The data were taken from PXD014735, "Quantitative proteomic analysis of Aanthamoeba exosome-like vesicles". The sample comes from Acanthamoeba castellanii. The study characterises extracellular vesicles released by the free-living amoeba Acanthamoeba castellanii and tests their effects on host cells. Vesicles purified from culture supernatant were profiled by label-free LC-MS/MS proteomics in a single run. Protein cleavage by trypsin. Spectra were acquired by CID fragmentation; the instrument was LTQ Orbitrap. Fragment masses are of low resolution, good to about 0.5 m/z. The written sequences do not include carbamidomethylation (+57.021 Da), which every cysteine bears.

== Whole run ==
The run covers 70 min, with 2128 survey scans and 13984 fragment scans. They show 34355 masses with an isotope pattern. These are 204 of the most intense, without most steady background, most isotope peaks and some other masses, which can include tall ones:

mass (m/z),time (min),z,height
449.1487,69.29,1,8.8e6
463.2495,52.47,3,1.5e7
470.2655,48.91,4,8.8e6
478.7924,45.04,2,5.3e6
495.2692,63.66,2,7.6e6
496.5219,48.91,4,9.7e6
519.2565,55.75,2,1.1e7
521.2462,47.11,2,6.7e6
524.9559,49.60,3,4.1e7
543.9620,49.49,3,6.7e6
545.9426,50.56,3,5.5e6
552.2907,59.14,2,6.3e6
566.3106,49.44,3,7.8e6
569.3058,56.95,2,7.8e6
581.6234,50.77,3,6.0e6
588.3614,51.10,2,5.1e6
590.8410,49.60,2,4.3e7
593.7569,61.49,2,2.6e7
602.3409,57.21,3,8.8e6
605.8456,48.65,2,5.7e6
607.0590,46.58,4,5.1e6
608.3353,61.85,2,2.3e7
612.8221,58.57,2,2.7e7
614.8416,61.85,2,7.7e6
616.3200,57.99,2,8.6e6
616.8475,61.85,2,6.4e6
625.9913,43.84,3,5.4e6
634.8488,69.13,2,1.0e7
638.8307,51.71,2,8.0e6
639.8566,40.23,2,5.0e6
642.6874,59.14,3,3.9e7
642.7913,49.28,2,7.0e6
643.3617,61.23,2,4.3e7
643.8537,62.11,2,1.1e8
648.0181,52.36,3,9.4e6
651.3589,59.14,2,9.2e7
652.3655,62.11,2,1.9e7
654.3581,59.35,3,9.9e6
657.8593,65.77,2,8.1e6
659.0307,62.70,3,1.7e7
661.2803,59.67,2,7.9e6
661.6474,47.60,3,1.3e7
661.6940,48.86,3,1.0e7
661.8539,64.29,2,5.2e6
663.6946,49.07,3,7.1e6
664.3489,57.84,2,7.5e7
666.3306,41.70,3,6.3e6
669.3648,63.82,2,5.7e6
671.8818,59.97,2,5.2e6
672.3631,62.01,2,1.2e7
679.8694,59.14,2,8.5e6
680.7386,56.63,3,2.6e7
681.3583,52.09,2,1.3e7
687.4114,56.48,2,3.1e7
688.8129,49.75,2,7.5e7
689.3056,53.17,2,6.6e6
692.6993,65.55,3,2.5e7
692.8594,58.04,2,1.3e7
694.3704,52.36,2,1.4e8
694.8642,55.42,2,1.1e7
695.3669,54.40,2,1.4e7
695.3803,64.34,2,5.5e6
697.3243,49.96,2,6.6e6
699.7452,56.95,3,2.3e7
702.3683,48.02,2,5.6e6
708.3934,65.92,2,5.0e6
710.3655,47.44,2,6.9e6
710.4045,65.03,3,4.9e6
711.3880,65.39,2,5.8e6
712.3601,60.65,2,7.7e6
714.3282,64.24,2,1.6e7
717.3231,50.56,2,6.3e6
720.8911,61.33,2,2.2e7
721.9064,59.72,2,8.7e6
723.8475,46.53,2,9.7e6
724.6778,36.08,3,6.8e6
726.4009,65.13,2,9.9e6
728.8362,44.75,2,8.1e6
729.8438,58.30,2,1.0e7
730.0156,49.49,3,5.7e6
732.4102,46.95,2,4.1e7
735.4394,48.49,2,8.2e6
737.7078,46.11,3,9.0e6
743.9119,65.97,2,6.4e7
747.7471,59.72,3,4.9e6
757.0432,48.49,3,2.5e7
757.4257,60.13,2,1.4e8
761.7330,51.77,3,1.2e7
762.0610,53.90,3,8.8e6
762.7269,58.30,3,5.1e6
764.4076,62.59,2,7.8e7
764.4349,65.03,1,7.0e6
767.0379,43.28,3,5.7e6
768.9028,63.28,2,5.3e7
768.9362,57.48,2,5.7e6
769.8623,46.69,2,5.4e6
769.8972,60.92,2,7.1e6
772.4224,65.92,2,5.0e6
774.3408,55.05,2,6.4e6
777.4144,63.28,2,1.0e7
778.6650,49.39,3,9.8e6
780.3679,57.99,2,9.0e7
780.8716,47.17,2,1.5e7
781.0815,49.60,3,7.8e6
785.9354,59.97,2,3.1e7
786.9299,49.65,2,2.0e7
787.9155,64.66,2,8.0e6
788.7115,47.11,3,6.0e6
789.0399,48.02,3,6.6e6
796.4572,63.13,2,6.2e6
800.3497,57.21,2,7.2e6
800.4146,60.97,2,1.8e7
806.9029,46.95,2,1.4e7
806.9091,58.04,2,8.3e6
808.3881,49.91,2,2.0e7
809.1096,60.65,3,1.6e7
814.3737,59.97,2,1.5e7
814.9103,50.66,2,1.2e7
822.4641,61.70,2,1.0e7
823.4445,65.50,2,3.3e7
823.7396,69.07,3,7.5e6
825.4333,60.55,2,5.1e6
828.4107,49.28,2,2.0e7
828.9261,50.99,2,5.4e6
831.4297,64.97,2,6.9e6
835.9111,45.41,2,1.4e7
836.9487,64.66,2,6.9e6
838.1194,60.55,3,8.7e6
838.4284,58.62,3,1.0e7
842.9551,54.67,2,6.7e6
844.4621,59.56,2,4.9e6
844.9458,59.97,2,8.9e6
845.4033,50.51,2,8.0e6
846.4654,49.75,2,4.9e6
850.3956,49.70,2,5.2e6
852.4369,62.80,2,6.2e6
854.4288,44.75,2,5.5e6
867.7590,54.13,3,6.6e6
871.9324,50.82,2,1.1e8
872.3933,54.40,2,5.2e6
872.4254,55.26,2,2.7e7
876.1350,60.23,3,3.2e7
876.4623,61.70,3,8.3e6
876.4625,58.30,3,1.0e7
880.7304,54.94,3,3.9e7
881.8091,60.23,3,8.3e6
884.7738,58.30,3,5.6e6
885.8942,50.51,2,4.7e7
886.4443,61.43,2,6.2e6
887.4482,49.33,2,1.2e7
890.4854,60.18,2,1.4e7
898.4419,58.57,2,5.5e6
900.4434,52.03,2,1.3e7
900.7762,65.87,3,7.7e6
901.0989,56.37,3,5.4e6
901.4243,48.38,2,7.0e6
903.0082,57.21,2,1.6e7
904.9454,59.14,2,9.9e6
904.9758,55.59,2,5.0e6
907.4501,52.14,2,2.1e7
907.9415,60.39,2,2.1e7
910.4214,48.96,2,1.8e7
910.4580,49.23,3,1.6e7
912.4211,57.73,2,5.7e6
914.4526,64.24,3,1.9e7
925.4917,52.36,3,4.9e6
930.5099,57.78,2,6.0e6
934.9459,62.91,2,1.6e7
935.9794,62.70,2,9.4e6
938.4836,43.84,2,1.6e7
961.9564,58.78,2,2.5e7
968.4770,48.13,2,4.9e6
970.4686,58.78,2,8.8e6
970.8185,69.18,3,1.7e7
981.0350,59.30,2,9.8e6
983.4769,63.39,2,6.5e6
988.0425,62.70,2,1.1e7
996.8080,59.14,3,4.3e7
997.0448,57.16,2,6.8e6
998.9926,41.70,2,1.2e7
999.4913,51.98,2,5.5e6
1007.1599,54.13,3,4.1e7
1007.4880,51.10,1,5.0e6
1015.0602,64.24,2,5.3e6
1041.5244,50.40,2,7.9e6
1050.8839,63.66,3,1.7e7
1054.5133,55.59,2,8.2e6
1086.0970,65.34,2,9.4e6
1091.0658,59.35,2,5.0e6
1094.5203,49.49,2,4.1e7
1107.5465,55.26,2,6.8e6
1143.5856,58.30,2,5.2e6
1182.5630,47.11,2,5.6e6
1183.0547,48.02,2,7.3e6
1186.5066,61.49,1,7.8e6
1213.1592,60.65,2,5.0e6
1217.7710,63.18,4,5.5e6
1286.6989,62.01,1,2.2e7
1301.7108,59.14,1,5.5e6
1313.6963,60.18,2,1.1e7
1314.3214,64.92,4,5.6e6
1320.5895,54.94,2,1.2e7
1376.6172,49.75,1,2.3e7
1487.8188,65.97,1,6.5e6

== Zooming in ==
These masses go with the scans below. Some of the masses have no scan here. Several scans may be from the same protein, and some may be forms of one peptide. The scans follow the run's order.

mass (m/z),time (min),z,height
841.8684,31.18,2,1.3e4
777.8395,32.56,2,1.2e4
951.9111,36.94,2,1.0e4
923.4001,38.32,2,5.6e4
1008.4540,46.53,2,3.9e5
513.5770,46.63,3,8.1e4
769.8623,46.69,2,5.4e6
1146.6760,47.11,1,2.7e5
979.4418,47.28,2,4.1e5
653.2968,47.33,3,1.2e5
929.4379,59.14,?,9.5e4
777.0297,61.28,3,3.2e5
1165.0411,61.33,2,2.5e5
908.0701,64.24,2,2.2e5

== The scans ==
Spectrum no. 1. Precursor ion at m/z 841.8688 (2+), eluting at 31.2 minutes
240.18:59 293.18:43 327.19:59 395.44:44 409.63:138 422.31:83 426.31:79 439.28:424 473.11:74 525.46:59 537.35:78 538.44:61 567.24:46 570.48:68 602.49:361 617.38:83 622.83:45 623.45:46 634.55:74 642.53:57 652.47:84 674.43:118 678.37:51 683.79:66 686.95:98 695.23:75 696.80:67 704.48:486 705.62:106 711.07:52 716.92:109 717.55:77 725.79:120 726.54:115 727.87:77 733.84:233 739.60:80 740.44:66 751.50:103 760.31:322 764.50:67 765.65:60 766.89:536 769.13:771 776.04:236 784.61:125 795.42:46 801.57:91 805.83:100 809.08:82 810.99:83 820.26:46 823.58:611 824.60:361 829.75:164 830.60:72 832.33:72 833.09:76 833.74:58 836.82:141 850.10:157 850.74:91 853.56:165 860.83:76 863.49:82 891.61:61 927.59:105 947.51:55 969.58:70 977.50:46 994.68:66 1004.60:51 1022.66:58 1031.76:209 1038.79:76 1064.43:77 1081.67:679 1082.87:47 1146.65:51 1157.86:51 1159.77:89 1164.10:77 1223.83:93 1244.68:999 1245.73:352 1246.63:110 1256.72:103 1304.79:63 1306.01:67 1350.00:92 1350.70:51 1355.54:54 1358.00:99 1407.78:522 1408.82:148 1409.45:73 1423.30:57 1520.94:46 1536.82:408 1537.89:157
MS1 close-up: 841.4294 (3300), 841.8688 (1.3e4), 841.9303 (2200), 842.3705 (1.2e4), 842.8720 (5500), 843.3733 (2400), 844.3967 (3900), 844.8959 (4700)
Assignments: b11 = 1244.68, b13^2 = 769.13, b10 = 1081.67, b12 = 1407.78, b12^2 = 704.48, y3 = 439.28, b13 = 1536.82, y4 = 602.49, b11+i = 1245.73, y8 = 1031.76, b8 = 853.56, b13+i = 1537.89, b12+i = 1408.82, y7-17 = 927.59, y10-18 = 1256.72, b6 = 652.47, y3-17 = 422.31, b7 = 739.60, b5 = 537.35, p-18^2 = 833.09, b6-18 = 634.55, y9 = 1146.65
Putative peptide: HISAQDSNDLYYEQ, confident
Protein: Proteasome subunit beta (ACA1_048200, L8GCZ8)

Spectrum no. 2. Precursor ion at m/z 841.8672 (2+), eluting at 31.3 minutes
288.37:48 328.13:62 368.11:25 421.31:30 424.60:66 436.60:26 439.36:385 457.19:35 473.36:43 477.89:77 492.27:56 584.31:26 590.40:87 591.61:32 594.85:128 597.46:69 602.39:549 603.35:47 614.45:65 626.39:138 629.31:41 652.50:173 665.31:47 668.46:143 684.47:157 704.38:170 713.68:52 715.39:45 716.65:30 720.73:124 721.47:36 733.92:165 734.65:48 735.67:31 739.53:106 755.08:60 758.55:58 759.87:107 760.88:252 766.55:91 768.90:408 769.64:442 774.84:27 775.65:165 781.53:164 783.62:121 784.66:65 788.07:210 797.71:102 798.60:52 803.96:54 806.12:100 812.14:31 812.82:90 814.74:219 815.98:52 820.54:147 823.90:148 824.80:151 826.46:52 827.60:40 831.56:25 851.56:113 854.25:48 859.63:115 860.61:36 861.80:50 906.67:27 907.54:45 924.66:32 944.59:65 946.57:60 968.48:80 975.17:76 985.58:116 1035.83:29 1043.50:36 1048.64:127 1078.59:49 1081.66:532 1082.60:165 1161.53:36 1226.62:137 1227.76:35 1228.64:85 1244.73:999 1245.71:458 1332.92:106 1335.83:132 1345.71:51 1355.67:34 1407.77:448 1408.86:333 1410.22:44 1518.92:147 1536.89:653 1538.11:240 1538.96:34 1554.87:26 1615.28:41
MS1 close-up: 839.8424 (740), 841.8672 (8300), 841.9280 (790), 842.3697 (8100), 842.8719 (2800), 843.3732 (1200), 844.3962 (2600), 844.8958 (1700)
The same precursor as scan 1 and at about the same time. The peaks in common include that scan's b7, b10, b11, b12, b13, b13^2, y3 and y4.
Assignments: b11 = 1244.73, b13 = 1536.89, y4 = 602.39, b10 = 1081.66, b11+i = 1245.71, b12 = 1407.77, b13^2 = 768.90, y3 = 439.36, b12+i = 1408.86, b6 = 652.50, b10+i = 1082.60, b11-18 = 1226.62, b7 = 739.53, b9 = 968.48, y7 = 944.59, y11 = 1345.71, y4+i = 603.35, y5 = 715.39, b7-18 = 721.47, y3-18 = 421.31, y4-18 = 584.31
Putative peptide: HISAQDSNDLYYEQ, confident
Protein: Proteasome subunit beta (ACA1_048200, L8GCZ8)

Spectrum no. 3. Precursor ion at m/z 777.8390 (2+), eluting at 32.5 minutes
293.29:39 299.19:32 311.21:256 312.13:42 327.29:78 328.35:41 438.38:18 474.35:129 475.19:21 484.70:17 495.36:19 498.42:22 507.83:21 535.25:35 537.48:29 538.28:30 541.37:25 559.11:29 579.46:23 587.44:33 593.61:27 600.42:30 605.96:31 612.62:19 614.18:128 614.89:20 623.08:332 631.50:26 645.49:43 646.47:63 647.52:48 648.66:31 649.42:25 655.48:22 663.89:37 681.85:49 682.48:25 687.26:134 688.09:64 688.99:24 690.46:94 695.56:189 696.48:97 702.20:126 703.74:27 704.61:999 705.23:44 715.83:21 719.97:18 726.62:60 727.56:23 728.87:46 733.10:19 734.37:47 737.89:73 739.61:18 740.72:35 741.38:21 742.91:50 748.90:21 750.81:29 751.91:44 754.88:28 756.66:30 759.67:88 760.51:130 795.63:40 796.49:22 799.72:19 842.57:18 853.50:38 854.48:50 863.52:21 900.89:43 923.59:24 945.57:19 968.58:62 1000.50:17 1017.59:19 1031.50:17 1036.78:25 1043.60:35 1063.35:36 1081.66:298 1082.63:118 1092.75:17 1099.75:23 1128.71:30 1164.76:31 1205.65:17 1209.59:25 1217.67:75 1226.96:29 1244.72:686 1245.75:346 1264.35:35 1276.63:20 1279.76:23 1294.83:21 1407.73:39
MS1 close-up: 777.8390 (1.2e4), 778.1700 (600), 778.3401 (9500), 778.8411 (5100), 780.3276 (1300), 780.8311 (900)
Relative to scan 2, the neutral mass is about 128.06 Da lighter. Recurring here: scan 2's b9, b10, b11 and b12. Moved by the same mass, divided by the ion's charge: that scan's b13^2 to 704.61 (b12^2 here), y3 to 311.21 (y2 here), y4 to 474.35 (y3 here), y5 to 587.44 (y4 here), y11 to 1217.67 (y10 here).
Assignments: b12^2 = 704.61, b11 = 1244.72, b11+i = 1245.75, b11^2 = 623.08, b10 = 1081.66, y2 = 311.21, b12-18^2 = 695.56, y3 = 474.35, b10+i = 1082.63, y10 = 1217.67, b9 = 968.58, b12 = 1407.73, y2-18 = 293.29, b8 = 853.50, y4 = 587.44, b5 = 537.48, y3+i = 475.19, y8-18 = 1000.50
Putative peptide: HISAQDSNDLYYE, confident
Protein: Proteasome subunit beta (ACA1_048200, L8GCZ8)

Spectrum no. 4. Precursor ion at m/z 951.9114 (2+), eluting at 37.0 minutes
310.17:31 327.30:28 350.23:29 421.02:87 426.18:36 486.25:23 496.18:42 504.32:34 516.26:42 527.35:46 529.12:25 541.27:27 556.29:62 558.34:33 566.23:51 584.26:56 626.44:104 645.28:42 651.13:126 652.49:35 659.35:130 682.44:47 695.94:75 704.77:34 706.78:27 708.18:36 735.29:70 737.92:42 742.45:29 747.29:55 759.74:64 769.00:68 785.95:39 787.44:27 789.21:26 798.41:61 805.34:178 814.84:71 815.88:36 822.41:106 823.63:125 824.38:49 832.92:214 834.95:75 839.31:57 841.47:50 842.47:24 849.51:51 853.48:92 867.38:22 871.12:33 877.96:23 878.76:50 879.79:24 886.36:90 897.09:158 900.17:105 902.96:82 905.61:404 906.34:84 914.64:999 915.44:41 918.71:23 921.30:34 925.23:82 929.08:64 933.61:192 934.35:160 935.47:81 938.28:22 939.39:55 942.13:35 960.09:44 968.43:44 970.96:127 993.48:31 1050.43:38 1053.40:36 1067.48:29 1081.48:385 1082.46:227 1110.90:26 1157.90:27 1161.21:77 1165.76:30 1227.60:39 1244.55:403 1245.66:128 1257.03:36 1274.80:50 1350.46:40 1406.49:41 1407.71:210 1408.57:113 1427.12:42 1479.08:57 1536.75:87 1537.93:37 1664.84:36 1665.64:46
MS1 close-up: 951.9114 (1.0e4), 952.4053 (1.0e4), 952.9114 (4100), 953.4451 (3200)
Compared with scan 1, the neutral mass is about 220.09 Da heavier. Shared peaks include scan 1's b6, b8, b10, b11, b12 and b13. Shifted by that mass: that scan's y3 to 659.35 (y5 here), y4 to 822.41 (y6 here).
Assignments: b15^2 = 914.64, b15-18^2 = 905.61, b11 = 1244.55, b10 = 1081.48, b10+i = 1082.46, b14^2 = 832.92, b12 = 1407.71, y6-17 = 805.34, y5 = 659.35, b11+i = 1245.66, b12+i = 1408.57, y6 = 822.41, b8 = 853.48, b13 = 1536.75, y7 = 935.47, b14+i = 1665.64, b9 = 968.43, y4 = 496.18, b11-17 = 1227.60, y8 = 1050.43, b13+i = 1537.93, b14 = 1664.84, b6 = 652.49, a3 = 310.17, y3-17 = 350.23
Putative peptide: HISAQDSNDLYYEQYG, confident
Protein: Proteasome subunit beta (ACA1_048200, L8GCZ8)

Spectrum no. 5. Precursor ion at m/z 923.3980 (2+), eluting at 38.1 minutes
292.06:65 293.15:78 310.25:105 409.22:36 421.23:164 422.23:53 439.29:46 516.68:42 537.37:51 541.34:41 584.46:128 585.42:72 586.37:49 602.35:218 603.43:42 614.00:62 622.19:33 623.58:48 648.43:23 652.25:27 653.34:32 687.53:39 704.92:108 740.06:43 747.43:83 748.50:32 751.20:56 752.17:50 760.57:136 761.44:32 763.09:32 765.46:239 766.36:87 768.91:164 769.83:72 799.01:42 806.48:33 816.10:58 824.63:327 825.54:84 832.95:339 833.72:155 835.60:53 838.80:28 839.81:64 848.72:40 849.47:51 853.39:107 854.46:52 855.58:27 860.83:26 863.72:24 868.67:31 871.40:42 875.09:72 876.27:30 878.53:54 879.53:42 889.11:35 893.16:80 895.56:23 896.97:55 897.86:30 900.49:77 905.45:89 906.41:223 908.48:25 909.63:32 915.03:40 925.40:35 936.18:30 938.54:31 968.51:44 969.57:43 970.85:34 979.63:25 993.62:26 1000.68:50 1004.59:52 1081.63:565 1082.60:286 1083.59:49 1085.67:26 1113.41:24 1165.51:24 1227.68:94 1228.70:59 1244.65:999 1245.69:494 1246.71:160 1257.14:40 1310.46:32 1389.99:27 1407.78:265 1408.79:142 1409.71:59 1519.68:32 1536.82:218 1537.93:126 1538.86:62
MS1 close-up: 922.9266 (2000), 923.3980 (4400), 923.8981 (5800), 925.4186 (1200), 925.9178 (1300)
Compared with scan 4, this peptide measures about 57.03 Da lighter. The peaks in common include that scan's b8, b9, b10, b11, b12, b13 and b14^2. Shifted by that mass: scan 4's y4 to 439.29 (y3 here), y5 to 602.35 (y4 here), y6 to 765.46 (y5 here), y7 to 878.53 (y6 here), y8 to 993.62 (y7 here).
Assignments: b11 = 1244.65, b10 = 1081.63, b11+i = 1245.69, b14^2 = 832.95, b10+i = 1082.60, b12 = 1407.78, y5 = 765.46, b13 = 1536.82, y4 = 602.35, b13^2 = 768.91, y3-18 = 421.23, b12+i = 1408.79, b13+i = 1537.93, b8 = 853.39, y2 or a3 = 310.25, b11-17 = 1227.68, y5+i = 766.36, y5-18 = 747.43, b11-17+i = 1228.70, y6 = 878.53, b8+i = 854.46, b5 = 537.37, y3 = 439.29, b9 = 968.51, y4+i = 603.43, b13-17 = 1519.68, y5-18+i = 748.50, y7 = 993.62
Putative peptide: HISAQDSNDLYYEQY, confident
Protein: Proteasome subunit beta (ACA1_048200, L8GCZ8)

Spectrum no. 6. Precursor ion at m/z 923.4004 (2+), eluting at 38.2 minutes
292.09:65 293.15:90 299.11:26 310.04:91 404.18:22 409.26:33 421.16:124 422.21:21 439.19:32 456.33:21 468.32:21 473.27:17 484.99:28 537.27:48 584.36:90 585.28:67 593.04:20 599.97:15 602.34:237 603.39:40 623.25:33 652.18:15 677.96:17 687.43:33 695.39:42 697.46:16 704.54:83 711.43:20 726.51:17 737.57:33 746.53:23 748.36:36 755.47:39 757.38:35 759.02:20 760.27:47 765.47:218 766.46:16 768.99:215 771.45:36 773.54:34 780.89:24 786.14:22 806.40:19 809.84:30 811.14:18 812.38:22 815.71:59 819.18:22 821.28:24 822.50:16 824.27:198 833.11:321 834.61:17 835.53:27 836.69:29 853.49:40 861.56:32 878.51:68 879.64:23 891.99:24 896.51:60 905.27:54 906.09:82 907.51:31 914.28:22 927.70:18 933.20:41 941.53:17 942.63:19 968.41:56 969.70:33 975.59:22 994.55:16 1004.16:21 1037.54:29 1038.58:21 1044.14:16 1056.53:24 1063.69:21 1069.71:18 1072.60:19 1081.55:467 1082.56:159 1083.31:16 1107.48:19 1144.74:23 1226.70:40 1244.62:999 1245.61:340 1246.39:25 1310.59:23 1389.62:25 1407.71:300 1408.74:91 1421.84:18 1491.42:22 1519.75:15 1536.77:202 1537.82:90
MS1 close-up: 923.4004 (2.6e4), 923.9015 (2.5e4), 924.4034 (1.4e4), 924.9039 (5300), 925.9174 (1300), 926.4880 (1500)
Same precursor as scan 5 and at about the same time. The peaks in common include that scan's b12, b13, b13^2, b14^2, y3, y4, y5 and y6.
Assignments: b11 = 1244.62, b10 = 1081.55, b11+i = 1245.61, b14^2 = 833.11, b12 = 1407.71, y4 = 602.34, y5 = 765.47, b13^2 = 768.99, b13 = 1536.77, b10+i = 1082.56, y3-18 = 421.16, b12+i = 1408.74, y2 = 310.04, y4-18 = 584.36, b13+i = 1537.82, y2-17 = 293.15, b12^2 = 704.54, y6 = 878.51, b9 = 968.41, b5 = 537.27, b11-18 = 1226.70, y4+i = 603.39, b8 = 853.49, y5-17 = 748.36, b4 = 409.26, y3 = 439.19, b8-18 = 835.53, b12-18 = 1389.62, y6+i = 879.64, b10-18 = 1063.69, y5+i = 766.46
Putative peptide: HISAQDSNDLYYEQY, confident
Protein: Proteasome subunit beta (ACA1_048200, L8GCZ8)

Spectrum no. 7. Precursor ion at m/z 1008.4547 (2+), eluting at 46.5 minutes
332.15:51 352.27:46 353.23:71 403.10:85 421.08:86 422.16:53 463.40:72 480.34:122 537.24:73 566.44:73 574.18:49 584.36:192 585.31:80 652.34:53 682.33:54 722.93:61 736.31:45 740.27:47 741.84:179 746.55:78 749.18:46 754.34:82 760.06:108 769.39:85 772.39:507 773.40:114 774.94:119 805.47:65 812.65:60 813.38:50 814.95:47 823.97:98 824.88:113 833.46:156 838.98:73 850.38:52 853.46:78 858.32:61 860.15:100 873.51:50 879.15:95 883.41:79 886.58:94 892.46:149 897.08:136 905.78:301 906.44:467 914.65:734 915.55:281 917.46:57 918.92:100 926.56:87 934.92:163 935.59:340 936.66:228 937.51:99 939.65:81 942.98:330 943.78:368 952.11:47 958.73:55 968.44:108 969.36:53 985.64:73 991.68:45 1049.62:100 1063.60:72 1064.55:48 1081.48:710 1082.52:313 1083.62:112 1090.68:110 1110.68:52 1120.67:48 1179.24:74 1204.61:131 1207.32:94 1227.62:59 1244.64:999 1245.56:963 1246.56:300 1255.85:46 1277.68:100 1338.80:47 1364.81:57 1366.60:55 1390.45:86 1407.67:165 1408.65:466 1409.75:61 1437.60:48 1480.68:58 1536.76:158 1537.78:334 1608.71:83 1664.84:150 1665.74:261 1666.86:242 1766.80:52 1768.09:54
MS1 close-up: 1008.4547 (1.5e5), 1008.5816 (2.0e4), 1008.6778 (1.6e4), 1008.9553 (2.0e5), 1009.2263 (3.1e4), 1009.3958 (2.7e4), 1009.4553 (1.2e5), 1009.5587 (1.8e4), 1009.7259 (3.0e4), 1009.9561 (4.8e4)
Against scan 4, the neutral mass is about 113.09 Da heavier. Shared peaks include scan 4's b8, b9, b10, b11, b12, b13, b14 and b15^2. Moved by the same mass: scan 4's y5 to 772.39 (y6 here), y6 to 935.59 (y7 here).
Assignments: b11 = 1244.64, b11+i = 1245.56, b15^2 = 914.65, b10 = 1081.48, y6 = 772.39, y7 = 935.59, b16^2 = 942.98, b10+i = 1082.52, y7+i = 936.66, b12 = 1407.67, b13 = 1536.76, b14 = 1664.84, y4 = 480.34, y6+i = 773.40, b9 = 968.44, y10 = 1277.68, y6-18 = 754.34, b8 = 853.46, b5 = 537.24, y4-17 = 463.40, b10-18 = 1063.60, b11-17 = 1227.62, y7-18 = 917.46, y11 = 1364.81, b9+i = 969.36, b6 = 652.34, y3 = 352.27
Putative peptide: HISAQDSNDLYYEQYGL, confident
Protein: Proteasome subunit beta (ACA1_048200, L8GCZ8)

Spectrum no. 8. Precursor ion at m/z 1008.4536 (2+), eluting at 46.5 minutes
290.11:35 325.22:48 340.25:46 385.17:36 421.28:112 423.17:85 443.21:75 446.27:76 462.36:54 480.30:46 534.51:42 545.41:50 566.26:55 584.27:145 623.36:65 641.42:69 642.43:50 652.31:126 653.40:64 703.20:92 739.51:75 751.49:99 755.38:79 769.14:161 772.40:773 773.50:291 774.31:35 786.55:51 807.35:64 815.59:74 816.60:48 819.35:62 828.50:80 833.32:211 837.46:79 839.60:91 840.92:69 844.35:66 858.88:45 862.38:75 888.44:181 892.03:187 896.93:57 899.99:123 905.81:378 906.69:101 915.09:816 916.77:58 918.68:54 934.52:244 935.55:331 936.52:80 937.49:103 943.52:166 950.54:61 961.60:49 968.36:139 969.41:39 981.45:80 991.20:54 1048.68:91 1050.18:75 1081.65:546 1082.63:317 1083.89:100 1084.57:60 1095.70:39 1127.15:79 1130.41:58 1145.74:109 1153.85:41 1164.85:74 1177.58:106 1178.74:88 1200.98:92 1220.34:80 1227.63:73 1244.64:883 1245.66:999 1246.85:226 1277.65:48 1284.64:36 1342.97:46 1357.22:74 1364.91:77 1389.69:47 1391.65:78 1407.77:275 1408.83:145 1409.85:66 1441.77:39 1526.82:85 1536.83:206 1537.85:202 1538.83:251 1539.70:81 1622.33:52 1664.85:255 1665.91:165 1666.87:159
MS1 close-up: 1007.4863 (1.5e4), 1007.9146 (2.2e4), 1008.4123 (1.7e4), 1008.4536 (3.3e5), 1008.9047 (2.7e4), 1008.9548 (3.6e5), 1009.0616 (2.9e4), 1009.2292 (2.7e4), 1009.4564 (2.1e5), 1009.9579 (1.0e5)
The same precursor as scan 7 and at about the same time. Shared peaks include scan 7's b11, b12, b13, b14, y4, y6, y7 and y10.
Assignments: b11 = 1244.64, y6 = 772.40, b10 = 1081.65, y7 = 935.55, b10+i = 1082.63, y6+i = 773.50, b12 = 1407.77, b14 = 1664.85, b13 = 1536.83, b13+i = 1537.85, b14+i = 1665.91, b13^2 = 769.14, b12+i = 1408.83, b6 = 652.31, y8 = 1048.68, y7+i = 936.52, y6-17 = 755.38, b7 = 739.51, b11-17 = 1227.63, b6+i = 653.40, b9-18 = 950.54, y4-18 = 462.36, y10 = 1277.65, b12-18 = 1389.69, y4 = 480.30
Putative peptide: HISAQDSNDLYYEQYGL, confident
Protein: Proteasome subunit beta (ACA1_048200, L8GCZ8)

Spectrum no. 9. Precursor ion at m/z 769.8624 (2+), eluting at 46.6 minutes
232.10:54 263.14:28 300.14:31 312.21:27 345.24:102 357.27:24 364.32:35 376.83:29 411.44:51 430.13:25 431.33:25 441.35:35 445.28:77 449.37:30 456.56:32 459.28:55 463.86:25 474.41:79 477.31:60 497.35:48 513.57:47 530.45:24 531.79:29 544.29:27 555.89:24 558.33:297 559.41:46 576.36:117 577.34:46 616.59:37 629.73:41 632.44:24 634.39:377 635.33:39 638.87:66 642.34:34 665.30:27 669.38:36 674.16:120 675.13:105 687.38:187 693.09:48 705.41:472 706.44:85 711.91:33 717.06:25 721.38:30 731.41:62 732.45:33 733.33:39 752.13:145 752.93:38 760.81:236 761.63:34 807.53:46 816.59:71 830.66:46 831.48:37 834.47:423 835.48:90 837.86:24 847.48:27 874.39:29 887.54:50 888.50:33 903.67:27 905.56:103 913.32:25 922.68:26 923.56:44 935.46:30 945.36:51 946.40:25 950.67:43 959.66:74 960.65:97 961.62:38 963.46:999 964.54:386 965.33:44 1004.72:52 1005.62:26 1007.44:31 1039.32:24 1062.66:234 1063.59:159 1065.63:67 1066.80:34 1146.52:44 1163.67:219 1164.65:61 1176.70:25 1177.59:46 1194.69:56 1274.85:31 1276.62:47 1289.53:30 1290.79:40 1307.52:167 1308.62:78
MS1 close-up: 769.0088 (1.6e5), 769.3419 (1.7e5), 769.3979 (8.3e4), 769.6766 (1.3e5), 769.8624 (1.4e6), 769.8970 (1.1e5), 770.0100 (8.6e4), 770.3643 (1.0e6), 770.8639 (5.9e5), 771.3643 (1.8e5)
Assignments: y8 = 963.46, y6 = 705.41, y7 = 834.47, y8+i = 964.54, y5 = 634.39, b5-18 = 558.33, p-18^2 = 760.81, y9 = 1062.66, y10 = 1163.67, b6-18 or y6-18 = 687.38, b11 = 1307.52, y9+i = 1063.59, b5 = 576.36, b8 = 905.56, y3 = 345.24, y7+i = 835.48, y6+i = 706.44, y4 = 474.41, b11+i = 1308.62, b9 = 1065.63, y10+i = 1164.65, b4 = 477.31, b10 = 1194.69, b4-18 = 459.28, b8-18 = 887.54, y11 = 1276.62, b5-18+i = 559.41, b5+i = 577.34, y5+i = 635.33, b9+i = 1066.80, b8-18+i = 888.50, a4 = 449.37, b2 = 263.14
Putative peptide: FDLTVEEACELGR, confident
Protein: Proteasome subunit beta (ACA1_048200, L8GCZ8)

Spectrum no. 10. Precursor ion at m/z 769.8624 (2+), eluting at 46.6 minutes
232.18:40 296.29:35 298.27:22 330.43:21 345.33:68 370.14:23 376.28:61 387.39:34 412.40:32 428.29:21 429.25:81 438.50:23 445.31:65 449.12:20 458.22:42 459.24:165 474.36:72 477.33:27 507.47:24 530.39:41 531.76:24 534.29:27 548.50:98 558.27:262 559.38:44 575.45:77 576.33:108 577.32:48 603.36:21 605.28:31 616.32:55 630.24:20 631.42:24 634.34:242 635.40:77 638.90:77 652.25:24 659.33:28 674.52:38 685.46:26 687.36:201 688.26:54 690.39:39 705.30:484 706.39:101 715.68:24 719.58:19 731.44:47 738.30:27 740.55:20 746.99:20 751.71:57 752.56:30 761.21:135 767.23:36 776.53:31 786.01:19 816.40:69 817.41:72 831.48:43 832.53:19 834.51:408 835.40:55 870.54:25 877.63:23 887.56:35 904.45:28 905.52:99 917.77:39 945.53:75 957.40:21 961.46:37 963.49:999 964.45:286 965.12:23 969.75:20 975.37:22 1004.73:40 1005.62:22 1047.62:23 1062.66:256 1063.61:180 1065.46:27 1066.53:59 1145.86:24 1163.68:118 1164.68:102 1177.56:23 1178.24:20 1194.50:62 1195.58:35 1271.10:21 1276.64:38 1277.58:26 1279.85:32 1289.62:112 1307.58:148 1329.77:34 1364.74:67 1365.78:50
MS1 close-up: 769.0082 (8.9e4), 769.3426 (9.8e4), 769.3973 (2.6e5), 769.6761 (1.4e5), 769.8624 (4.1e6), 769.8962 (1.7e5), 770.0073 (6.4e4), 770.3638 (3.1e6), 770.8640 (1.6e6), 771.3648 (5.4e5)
Same precursor as scan 9 and at about the same time. Recurring here: that scan's y4, y5, y6, y7, y8, y9, y10 and y11.
Assignments: y8 = 963.49, y6 = 705.30, y7 = 834.51, y8+i = 964.45, b5-18 = 558.27, y9 = 1062.66, y5 = 634.34, b6-18 or y6-18 = 687.36, y9+i = 1063.61, b4-18 = 459.24, b11 = 1307.58, p-18^2 = 761.21, y10 = 1163.68, b11-18 = 1289.62, b5 = 576.33, y10+i = 1164.68, y6+i = 706.39, b8 = 905.52, a5 = 548.50, y5+i = 635.40, y8-18 = 945.53, y4 = 474.36, y3 = 345.33, b12 = 1364.74, b10 = 1194.50, b3 = 376.28, y7+i = 835.40, y5-18 = 616.32, b12+i = 1365.78, b5+i = 577.32, b5-18+i = 559.38, y2 = 232.18, y11 = 1276.64, b8-18 = 887.56, b10+i = 1195.58, b4 = 477.33, b9 = 1065.46, y11+i = 1277.58, b9-18 = 1047.62
Putative peptide: FDLTVEEACELGR, confident
Protein: Proteasome subunit beta (ACA1_048200, L8GCZ8)

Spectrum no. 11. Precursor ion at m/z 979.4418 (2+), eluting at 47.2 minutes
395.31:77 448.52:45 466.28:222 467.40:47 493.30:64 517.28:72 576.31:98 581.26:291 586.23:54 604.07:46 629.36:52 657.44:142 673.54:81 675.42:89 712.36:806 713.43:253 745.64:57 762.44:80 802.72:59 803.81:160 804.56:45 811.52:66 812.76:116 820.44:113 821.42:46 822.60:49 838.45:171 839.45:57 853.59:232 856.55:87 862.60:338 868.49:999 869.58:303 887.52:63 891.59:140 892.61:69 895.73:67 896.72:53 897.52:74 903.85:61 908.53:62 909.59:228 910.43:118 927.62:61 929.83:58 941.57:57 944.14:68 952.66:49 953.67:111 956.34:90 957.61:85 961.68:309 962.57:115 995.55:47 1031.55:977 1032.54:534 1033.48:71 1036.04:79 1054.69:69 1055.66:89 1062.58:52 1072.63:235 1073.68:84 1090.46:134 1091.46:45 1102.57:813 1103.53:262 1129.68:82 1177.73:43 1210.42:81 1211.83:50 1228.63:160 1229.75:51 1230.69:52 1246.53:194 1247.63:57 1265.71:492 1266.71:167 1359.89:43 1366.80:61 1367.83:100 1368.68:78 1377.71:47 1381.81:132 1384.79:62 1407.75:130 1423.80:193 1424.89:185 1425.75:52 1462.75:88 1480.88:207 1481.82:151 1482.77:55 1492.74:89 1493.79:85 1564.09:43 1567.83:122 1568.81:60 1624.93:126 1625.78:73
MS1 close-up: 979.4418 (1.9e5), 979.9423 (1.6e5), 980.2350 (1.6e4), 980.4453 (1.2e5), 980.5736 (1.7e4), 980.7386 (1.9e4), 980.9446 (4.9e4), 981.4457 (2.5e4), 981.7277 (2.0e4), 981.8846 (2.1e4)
Assignments: y8 = 868.49, y9 = 1031.55, y10 = 1102.57, y6 = 712.36, y9+i = 1032.54, y11 = 1265.71, y17^2 = 862.60, y8+i = 869.58, y5 = 581.26, y10+i = 1103.53, y6+i = 713.43, b11-18 = 1072.63, b10-18 = 909.59, y4 = 466.28, y14 = 1480.88, b13 = 1246.53, y13 = 1423.80, y13+i = 1424.89, b9-18 = 838.45, y11+i = 1266.71, b13-18 = 1228.63, y14+i = 1481.82, b11 = 1090.46, y16 = 1624.93, y15 = 1567.83, b10-18+i = 910.43, b8-18 = 675.42, b15 = 1492.74, y14-18 = 1462.75, b9 = 856.55, b15+i = 1493.79, b11-18+i = 1073.68, b12-18 = 1129.68, y3 = 395.31, y16+i = 1625.78, b6-18 = 517.28, y7 = 811.52, b10 = 927.62, y12 = 1366.80, y15+i = 1568.81, b9-18+i = 839.45, a11 = 1062.58, b13-18+i = 1229.75, y4+i = 467.40, b14 = 1377.71, b11+i = 1091.46
Putative peptide: FSVGSGGTYAYGVMDAGYR, confident
Protein: Proteasome subunit beta (ACA1_048200, L8GCZ8)

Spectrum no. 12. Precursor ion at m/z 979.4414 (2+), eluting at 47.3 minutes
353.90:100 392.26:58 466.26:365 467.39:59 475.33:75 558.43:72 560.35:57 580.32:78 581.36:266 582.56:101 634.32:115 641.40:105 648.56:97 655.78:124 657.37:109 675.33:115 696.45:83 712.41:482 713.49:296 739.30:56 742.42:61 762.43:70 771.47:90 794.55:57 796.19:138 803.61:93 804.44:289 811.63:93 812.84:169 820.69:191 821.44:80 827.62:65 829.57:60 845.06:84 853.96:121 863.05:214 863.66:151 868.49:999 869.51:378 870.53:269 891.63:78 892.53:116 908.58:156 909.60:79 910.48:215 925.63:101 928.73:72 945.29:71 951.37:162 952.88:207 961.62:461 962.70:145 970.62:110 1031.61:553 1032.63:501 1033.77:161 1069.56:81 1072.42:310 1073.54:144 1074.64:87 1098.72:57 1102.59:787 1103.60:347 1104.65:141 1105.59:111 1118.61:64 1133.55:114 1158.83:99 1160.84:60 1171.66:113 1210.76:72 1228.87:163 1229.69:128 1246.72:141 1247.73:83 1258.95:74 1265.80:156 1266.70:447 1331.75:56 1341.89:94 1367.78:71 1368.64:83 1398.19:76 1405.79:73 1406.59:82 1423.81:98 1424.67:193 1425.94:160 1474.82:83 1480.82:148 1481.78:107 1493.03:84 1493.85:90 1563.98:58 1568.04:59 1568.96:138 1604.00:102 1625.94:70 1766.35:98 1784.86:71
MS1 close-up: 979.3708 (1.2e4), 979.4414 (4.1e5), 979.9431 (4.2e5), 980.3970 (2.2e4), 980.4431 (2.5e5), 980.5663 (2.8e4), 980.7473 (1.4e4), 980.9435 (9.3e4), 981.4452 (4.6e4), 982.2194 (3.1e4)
The same precursor as scan 11 and at about the same time. Shared peaks include scan 11's y4, y5, y6, y8, y9, y10, y13 and y14.
Assignments: y8 = 868.49, y10 = 1102.59, y9 = 1031.61, y6 = 712.41, y8+i = 869.51, y4 = 466.26, y10+i = 1103.60, y5 = 581.36, y16^2 = 812.84, y14 = 1480.82, b13 = 1246.72, b8-18 = 675.33, p-18^2 = 970.62, y14+i = 1481.78, y5+i = 582.56, y13 = 1423.81, b13+i = 1247.73, y13-18 = 1405.79, y4+i = 467.39, y7-17 = 794.55
Putative peptide: FSVGSGGTYAYGVMDAGYR, confident
Protein: Proteasome subunit beta (ACA1_048200, L8GCZ8)

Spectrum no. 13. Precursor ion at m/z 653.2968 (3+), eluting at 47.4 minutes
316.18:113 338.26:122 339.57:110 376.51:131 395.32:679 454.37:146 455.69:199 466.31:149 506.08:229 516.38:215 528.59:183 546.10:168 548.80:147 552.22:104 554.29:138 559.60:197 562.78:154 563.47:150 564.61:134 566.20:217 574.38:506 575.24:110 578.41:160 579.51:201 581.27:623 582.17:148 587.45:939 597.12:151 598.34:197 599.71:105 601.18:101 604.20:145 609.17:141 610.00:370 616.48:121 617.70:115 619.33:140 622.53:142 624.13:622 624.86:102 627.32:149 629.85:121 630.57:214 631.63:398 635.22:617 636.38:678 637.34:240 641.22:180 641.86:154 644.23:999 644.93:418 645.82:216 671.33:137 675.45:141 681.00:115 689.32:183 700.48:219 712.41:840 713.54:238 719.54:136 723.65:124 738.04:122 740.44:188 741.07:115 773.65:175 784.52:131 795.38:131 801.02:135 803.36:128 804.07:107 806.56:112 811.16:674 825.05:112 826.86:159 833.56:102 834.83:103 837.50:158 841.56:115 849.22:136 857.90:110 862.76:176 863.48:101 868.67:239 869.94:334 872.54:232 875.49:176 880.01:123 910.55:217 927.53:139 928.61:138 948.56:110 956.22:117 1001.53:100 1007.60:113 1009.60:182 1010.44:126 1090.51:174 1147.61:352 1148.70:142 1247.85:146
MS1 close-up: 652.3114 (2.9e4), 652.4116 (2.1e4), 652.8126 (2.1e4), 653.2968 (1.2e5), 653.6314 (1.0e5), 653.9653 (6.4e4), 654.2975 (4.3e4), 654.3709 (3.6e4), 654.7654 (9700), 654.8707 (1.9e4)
Same neutral mass as scan 12, in a different charge state and at about the same time. The peaks in common include scan 12's y4, y5, y6 and y8.
Assignments: y6 = 712.41, y3 = 395.32, b17^2 = 811.16, y5 = 581.27, b13^2 = 624.13, b12^2 = 574.38, b12 = 1147.61, y8 = 868.67, y6+i = 713.54, y9^2 = 516.38, y17^2 = 862.76, b11 = 1090.51, b11^2 = 546.10, y4 = 466.31, y5+i = 582.17, b12+i = 1148.70, b10 = 927.53, y15^2 = 784.52, y2 = 338.26, y14^2 = 741.07
Putative peptide: FSVGSGGTYAYGVMDAGYR, confident
Protein: Proteasome subunit beta (ACA1_048200, L8GCZ8)

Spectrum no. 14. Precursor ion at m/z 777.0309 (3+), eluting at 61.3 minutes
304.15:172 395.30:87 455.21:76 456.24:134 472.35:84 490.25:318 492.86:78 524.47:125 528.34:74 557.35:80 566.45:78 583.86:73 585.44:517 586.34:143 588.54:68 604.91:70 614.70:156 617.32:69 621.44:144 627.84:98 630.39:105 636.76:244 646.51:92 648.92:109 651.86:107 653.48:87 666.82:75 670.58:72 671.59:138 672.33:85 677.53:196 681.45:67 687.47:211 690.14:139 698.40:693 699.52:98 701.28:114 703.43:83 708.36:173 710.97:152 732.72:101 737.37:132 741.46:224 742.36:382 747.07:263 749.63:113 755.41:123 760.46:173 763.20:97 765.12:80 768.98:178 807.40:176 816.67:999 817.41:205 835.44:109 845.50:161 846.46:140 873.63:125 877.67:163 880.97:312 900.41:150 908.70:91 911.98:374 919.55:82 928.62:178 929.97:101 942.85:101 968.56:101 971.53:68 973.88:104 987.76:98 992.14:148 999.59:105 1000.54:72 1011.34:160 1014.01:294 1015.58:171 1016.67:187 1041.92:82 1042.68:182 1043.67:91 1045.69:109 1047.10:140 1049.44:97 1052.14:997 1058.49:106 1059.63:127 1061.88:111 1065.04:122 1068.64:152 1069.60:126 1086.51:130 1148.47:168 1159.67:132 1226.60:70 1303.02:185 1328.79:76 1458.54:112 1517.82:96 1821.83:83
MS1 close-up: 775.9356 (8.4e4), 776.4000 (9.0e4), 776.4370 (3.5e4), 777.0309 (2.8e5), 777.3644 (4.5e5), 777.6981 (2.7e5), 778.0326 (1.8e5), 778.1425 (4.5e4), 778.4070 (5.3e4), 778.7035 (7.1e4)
Assignments: y15^2 = 816.67, b6 = 698.40, b5 = 585.44, y3 = 490.25, y2 = 304.15, y6 = 900.41, b5+i = 586.34, y13^2 or b7-18 = 737.37, y8 = 1086.51, b7 = 755.41, b14-18^2 = 648.92, b10 = 1058.49, b6+i = 699.52, b4 = 472.35, b18-18 = 1821.83, a5 = 557.35, b4-17 = 455.21, b13-17 = 1226.60, b6-17 = 681.45
Putative peptide: INPFLLGTMAGGAADCSYWER, confident
Protein: Proteasome subunit beta (ACA1_048200, L8GCZ8)

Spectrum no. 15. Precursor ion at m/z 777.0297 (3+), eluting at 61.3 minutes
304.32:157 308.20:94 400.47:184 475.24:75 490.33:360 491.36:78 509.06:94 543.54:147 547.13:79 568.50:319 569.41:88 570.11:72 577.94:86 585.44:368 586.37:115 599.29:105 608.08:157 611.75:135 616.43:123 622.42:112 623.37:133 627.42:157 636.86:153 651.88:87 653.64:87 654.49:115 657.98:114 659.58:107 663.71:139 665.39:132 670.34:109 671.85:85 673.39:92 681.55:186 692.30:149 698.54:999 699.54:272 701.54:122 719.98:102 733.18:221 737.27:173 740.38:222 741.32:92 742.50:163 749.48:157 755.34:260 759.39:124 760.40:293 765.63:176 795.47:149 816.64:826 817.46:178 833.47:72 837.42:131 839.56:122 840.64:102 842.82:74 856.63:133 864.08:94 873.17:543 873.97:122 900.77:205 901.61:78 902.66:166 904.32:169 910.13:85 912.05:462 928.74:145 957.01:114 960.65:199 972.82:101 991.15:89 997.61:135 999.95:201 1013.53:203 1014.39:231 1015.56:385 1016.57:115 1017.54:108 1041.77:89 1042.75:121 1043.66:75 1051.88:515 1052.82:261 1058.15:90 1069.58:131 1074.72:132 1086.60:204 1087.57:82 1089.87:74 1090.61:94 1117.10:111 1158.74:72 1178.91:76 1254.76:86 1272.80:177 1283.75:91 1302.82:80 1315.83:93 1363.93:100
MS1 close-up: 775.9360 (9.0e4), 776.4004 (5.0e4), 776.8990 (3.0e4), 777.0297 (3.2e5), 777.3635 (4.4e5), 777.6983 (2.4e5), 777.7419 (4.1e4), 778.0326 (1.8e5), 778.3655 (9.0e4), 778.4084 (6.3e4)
Same precursor as scan 14 and at about the same time. Shared peaks include scan 14's b5, b6, y2, y3, y8 and y15^2.
Assignments: b6 = 698.54, y15^2 = 816.64, y16^2 = 873.17, y19^2 = 1051.88, y7 = 1015.56, b5 = 585.44, y3 = 490.33, b5-17 = 568.50, b6+i = 699.54, y5 = 740.38, y8 = 1086.60, b19^2 = 1013.53, y2 = 304.32, y10^2 = 608.08, b16^2 = 795.47, b8 = 856.63, y7+i = 1016.57, b5+i = 586.37, b14^2 = 657.98, b13^2 = 622.42, y5+i = 741.32, b5-17+i = 569.41, y12^2 = 671.85, y8+i = 1087.57, y3+i = 491.36
Putative peptide: INPFLLGTMAGGAADCSYWER, confident
Protein: Proteasome subunit beta (ACA1_048200, L8GCZ8)

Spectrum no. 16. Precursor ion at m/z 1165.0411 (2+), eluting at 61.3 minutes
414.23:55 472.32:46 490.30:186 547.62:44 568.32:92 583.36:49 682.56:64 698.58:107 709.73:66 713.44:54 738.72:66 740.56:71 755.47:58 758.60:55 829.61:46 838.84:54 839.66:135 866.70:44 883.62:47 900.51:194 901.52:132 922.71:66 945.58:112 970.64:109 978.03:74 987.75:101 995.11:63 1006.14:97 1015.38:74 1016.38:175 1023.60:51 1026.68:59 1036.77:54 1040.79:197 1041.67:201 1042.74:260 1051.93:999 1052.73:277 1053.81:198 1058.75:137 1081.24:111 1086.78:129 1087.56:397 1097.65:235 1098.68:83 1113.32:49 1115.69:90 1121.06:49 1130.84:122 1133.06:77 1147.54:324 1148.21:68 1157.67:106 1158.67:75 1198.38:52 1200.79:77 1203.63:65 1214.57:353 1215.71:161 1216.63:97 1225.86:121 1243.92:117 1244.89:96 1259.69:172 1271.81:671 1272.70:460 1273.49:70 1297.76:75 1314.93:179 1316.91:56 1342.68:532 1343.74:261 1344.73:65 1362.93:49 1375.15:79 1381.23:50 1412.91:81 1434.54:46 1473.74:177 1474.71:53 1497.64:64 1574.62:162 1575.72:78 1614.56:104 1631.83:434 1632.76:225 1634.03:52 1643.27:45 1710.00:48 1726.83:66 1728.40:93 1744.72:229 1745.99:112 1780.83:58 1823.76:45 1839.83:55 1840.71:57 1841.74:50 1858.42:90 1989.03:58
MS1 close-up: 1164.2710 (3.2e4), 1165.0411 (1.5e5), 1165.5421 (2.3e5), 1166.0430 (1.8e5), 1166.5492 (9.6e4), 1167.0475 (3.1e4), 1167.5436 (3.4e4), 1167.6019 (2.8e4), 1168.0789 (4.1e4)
Same neutral mass as scan 15, at another charge and at about the same time. Recurring here: scan 15's b6, y3, y5, y7, y8 and y19^2.
Assignments: y19^2 = 1051.93, y11 = 1271.81, y12 = 1342.68, y11+i = 1272.70, y15 = 1631.83, y10 = 1214.57, y12+i = 1343.74, y19-18^2 = 1042.74, b11-18 = 1097.65, y16 = 1744.72, y15+i = 1632.76, b10-17 = 1041.67, b10-18 = 1040.79, y6 = 900.51, y3 = 490.30, b14 = 1314.93, y13 = 1473.74, y14 = 1574.62, y10+i = 1215.71, b10 = 1058.75, b8-17 = 839.66, y6+i = 901.52, y8 = 1086.78, b13-18 = 1225.86, b13 = 1243.92, b9-17 = 970.64, b6 = 698.58, y9 = 1157.67, b9 = 987.75, b13+i = 1244.89, b5-17 = 568.32, b11 = 1115.69, b15-17 = 1412.91, y14+i = 1575.72, b14-17 = 1297.76, y9+i = 1158.67, y7 = 1015.38, y5 = 740.56, y16-18 = 1726.83, b7-17 = 738.72, b7 = 755.47, y13+i = 1474.71, y6-17 = 883.62
Putative peptide: INPFLLGTMAGGAADCSYWER, confident
Protein: Proteasome subunit beta (ACA1_048200, L8GCZ8)

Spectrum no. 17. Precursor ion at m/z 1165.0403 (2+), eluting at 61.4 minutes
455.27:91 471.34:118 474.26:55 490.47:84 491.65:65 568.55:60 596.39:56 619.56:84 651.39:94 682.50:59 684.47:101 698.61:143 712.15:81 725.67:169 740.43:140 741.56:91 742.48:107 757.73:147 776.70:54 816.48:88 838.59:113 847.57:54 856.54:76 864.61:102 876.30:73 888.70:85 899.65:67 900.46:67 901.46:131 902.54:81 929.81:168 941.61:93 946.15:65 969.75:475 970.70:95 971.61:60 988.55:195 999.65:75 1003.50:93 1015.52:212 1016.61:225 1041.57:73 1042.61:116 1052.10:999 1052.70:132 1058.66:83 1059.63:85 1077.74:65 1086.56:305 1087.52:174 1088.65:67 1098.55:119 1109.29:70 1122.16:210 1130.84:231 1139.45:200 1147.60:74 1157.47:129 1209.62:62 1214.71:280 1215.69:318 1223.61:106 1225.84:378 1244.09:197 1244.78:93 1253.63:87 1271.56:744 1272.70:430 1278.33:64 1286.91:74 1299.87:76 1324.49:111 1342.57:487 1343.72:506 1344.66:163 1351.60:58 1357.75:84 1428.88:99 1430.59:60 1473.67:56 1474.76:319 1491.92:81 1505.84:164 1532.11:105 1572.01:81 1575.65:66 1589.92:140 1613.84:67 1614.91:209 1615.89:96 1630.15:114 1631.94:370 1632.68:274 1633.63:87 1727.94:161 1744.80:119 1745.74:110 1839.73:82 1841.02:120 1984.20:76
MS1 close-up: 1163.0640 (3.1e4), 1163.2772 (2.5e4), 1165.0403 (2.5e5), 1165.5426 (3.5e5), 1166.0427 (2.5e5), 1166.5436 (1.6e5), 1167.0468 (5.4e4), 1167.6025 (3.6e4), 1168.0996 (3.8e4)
Same neutral mass as scan 15, at another charge and at about the same time. Recurring here: that scan's b6, b8, y3, y5, y7, y8 and y15^2.
Assignments: y11 = 1271.56, y12+i = 1343.72, y12 = 1342.57, b9-18 = 969.75, y11+i = 1272.70, b13-18 = 1225.84, y15 = 1631.94, y8 = 1086.56, y10 = 1214.71, y7 = 1015.52, y8+i = 1087.52, y17^2 = 929.81, b6 = 698.61, y5 = 740.43, b16 = 1589.92, y9 = 1157.47, y16 = 1744.80, b11-17 = 1098.55, b8-18 = 838.59, y16+i = 1745.74, b4-17 = 455.27, y15^2 = 816.48, y11-18 = 1253.63, y3 = 490.47, b10 = 1058.66, b8 = 856.54, a14 = 1286.91, b10-17 = 1041.57, y15-18 = 1613.84, b5-17 = 568.55, y13 = 1473.67
Putative peptide: INPFLLGTMAGGAADCSYWER, confident
Protein: Proteasome subunit beta (ACA1_048200, L8GCZ8)

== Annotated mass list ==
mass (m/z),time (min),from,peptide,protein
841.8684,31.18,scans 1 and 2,HISAQDSNDLYYEQ,Proteasome subunit beta (L8GCZ8)
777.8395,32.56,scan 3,HISAQDSNDLYYE,Proteasome subunit beta (L8GCZ8)
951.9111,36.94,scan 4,HISAQDSNDLYYEQYG,Proteasome subunit beta (L8GCZ8)
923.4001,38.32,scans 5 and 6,HISAQDSNDLYYEQY,Proteasome subunit beta (L8GCZ8)
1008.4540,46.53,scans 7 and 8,HISAQDSNDLYYEQYGL,Proteasome subunit beta (L8GCZ8)
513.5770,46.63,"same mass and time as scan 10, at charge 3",FDLTVEEACELGR,Proteasome subunit beta (L8GCZ8)
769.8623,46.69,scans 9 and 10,FDLTVEEACELGR,Proteasome subunit beta (L8GCZ8)
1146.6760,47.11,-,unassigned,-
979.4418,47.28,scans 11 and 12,FSVGSGGTYAYGVMDAGYR,Proteasome subunit beta (L8GCZ8)
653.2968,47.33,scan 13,FSVGSGGTYAYGVMDAGYR,Proteasome subunit beta (L8GCZ8)
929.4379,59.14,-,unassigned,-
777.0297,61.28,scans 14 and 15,INPFLLGTMAGGAADCSYWER,Proteasome subunit beta (L8GCZ8)
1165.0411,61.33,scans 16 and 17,INPFLLGTMAGGAADCSYWER,Proteasome subunit beta (L8GCZ8)
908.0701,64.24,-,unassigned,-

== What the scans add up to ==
- Scans 1, 2, 3, 4, 5, 6, 7, 8, 9, 10, 11, 12, 13, 14, 15, 16 and 17: 8 peptides of Proteasome subunit beta (ACA1_048200, L8GCZ8). These scans cover residues 98-118, 187-218 and 247-263 of its 275 residues.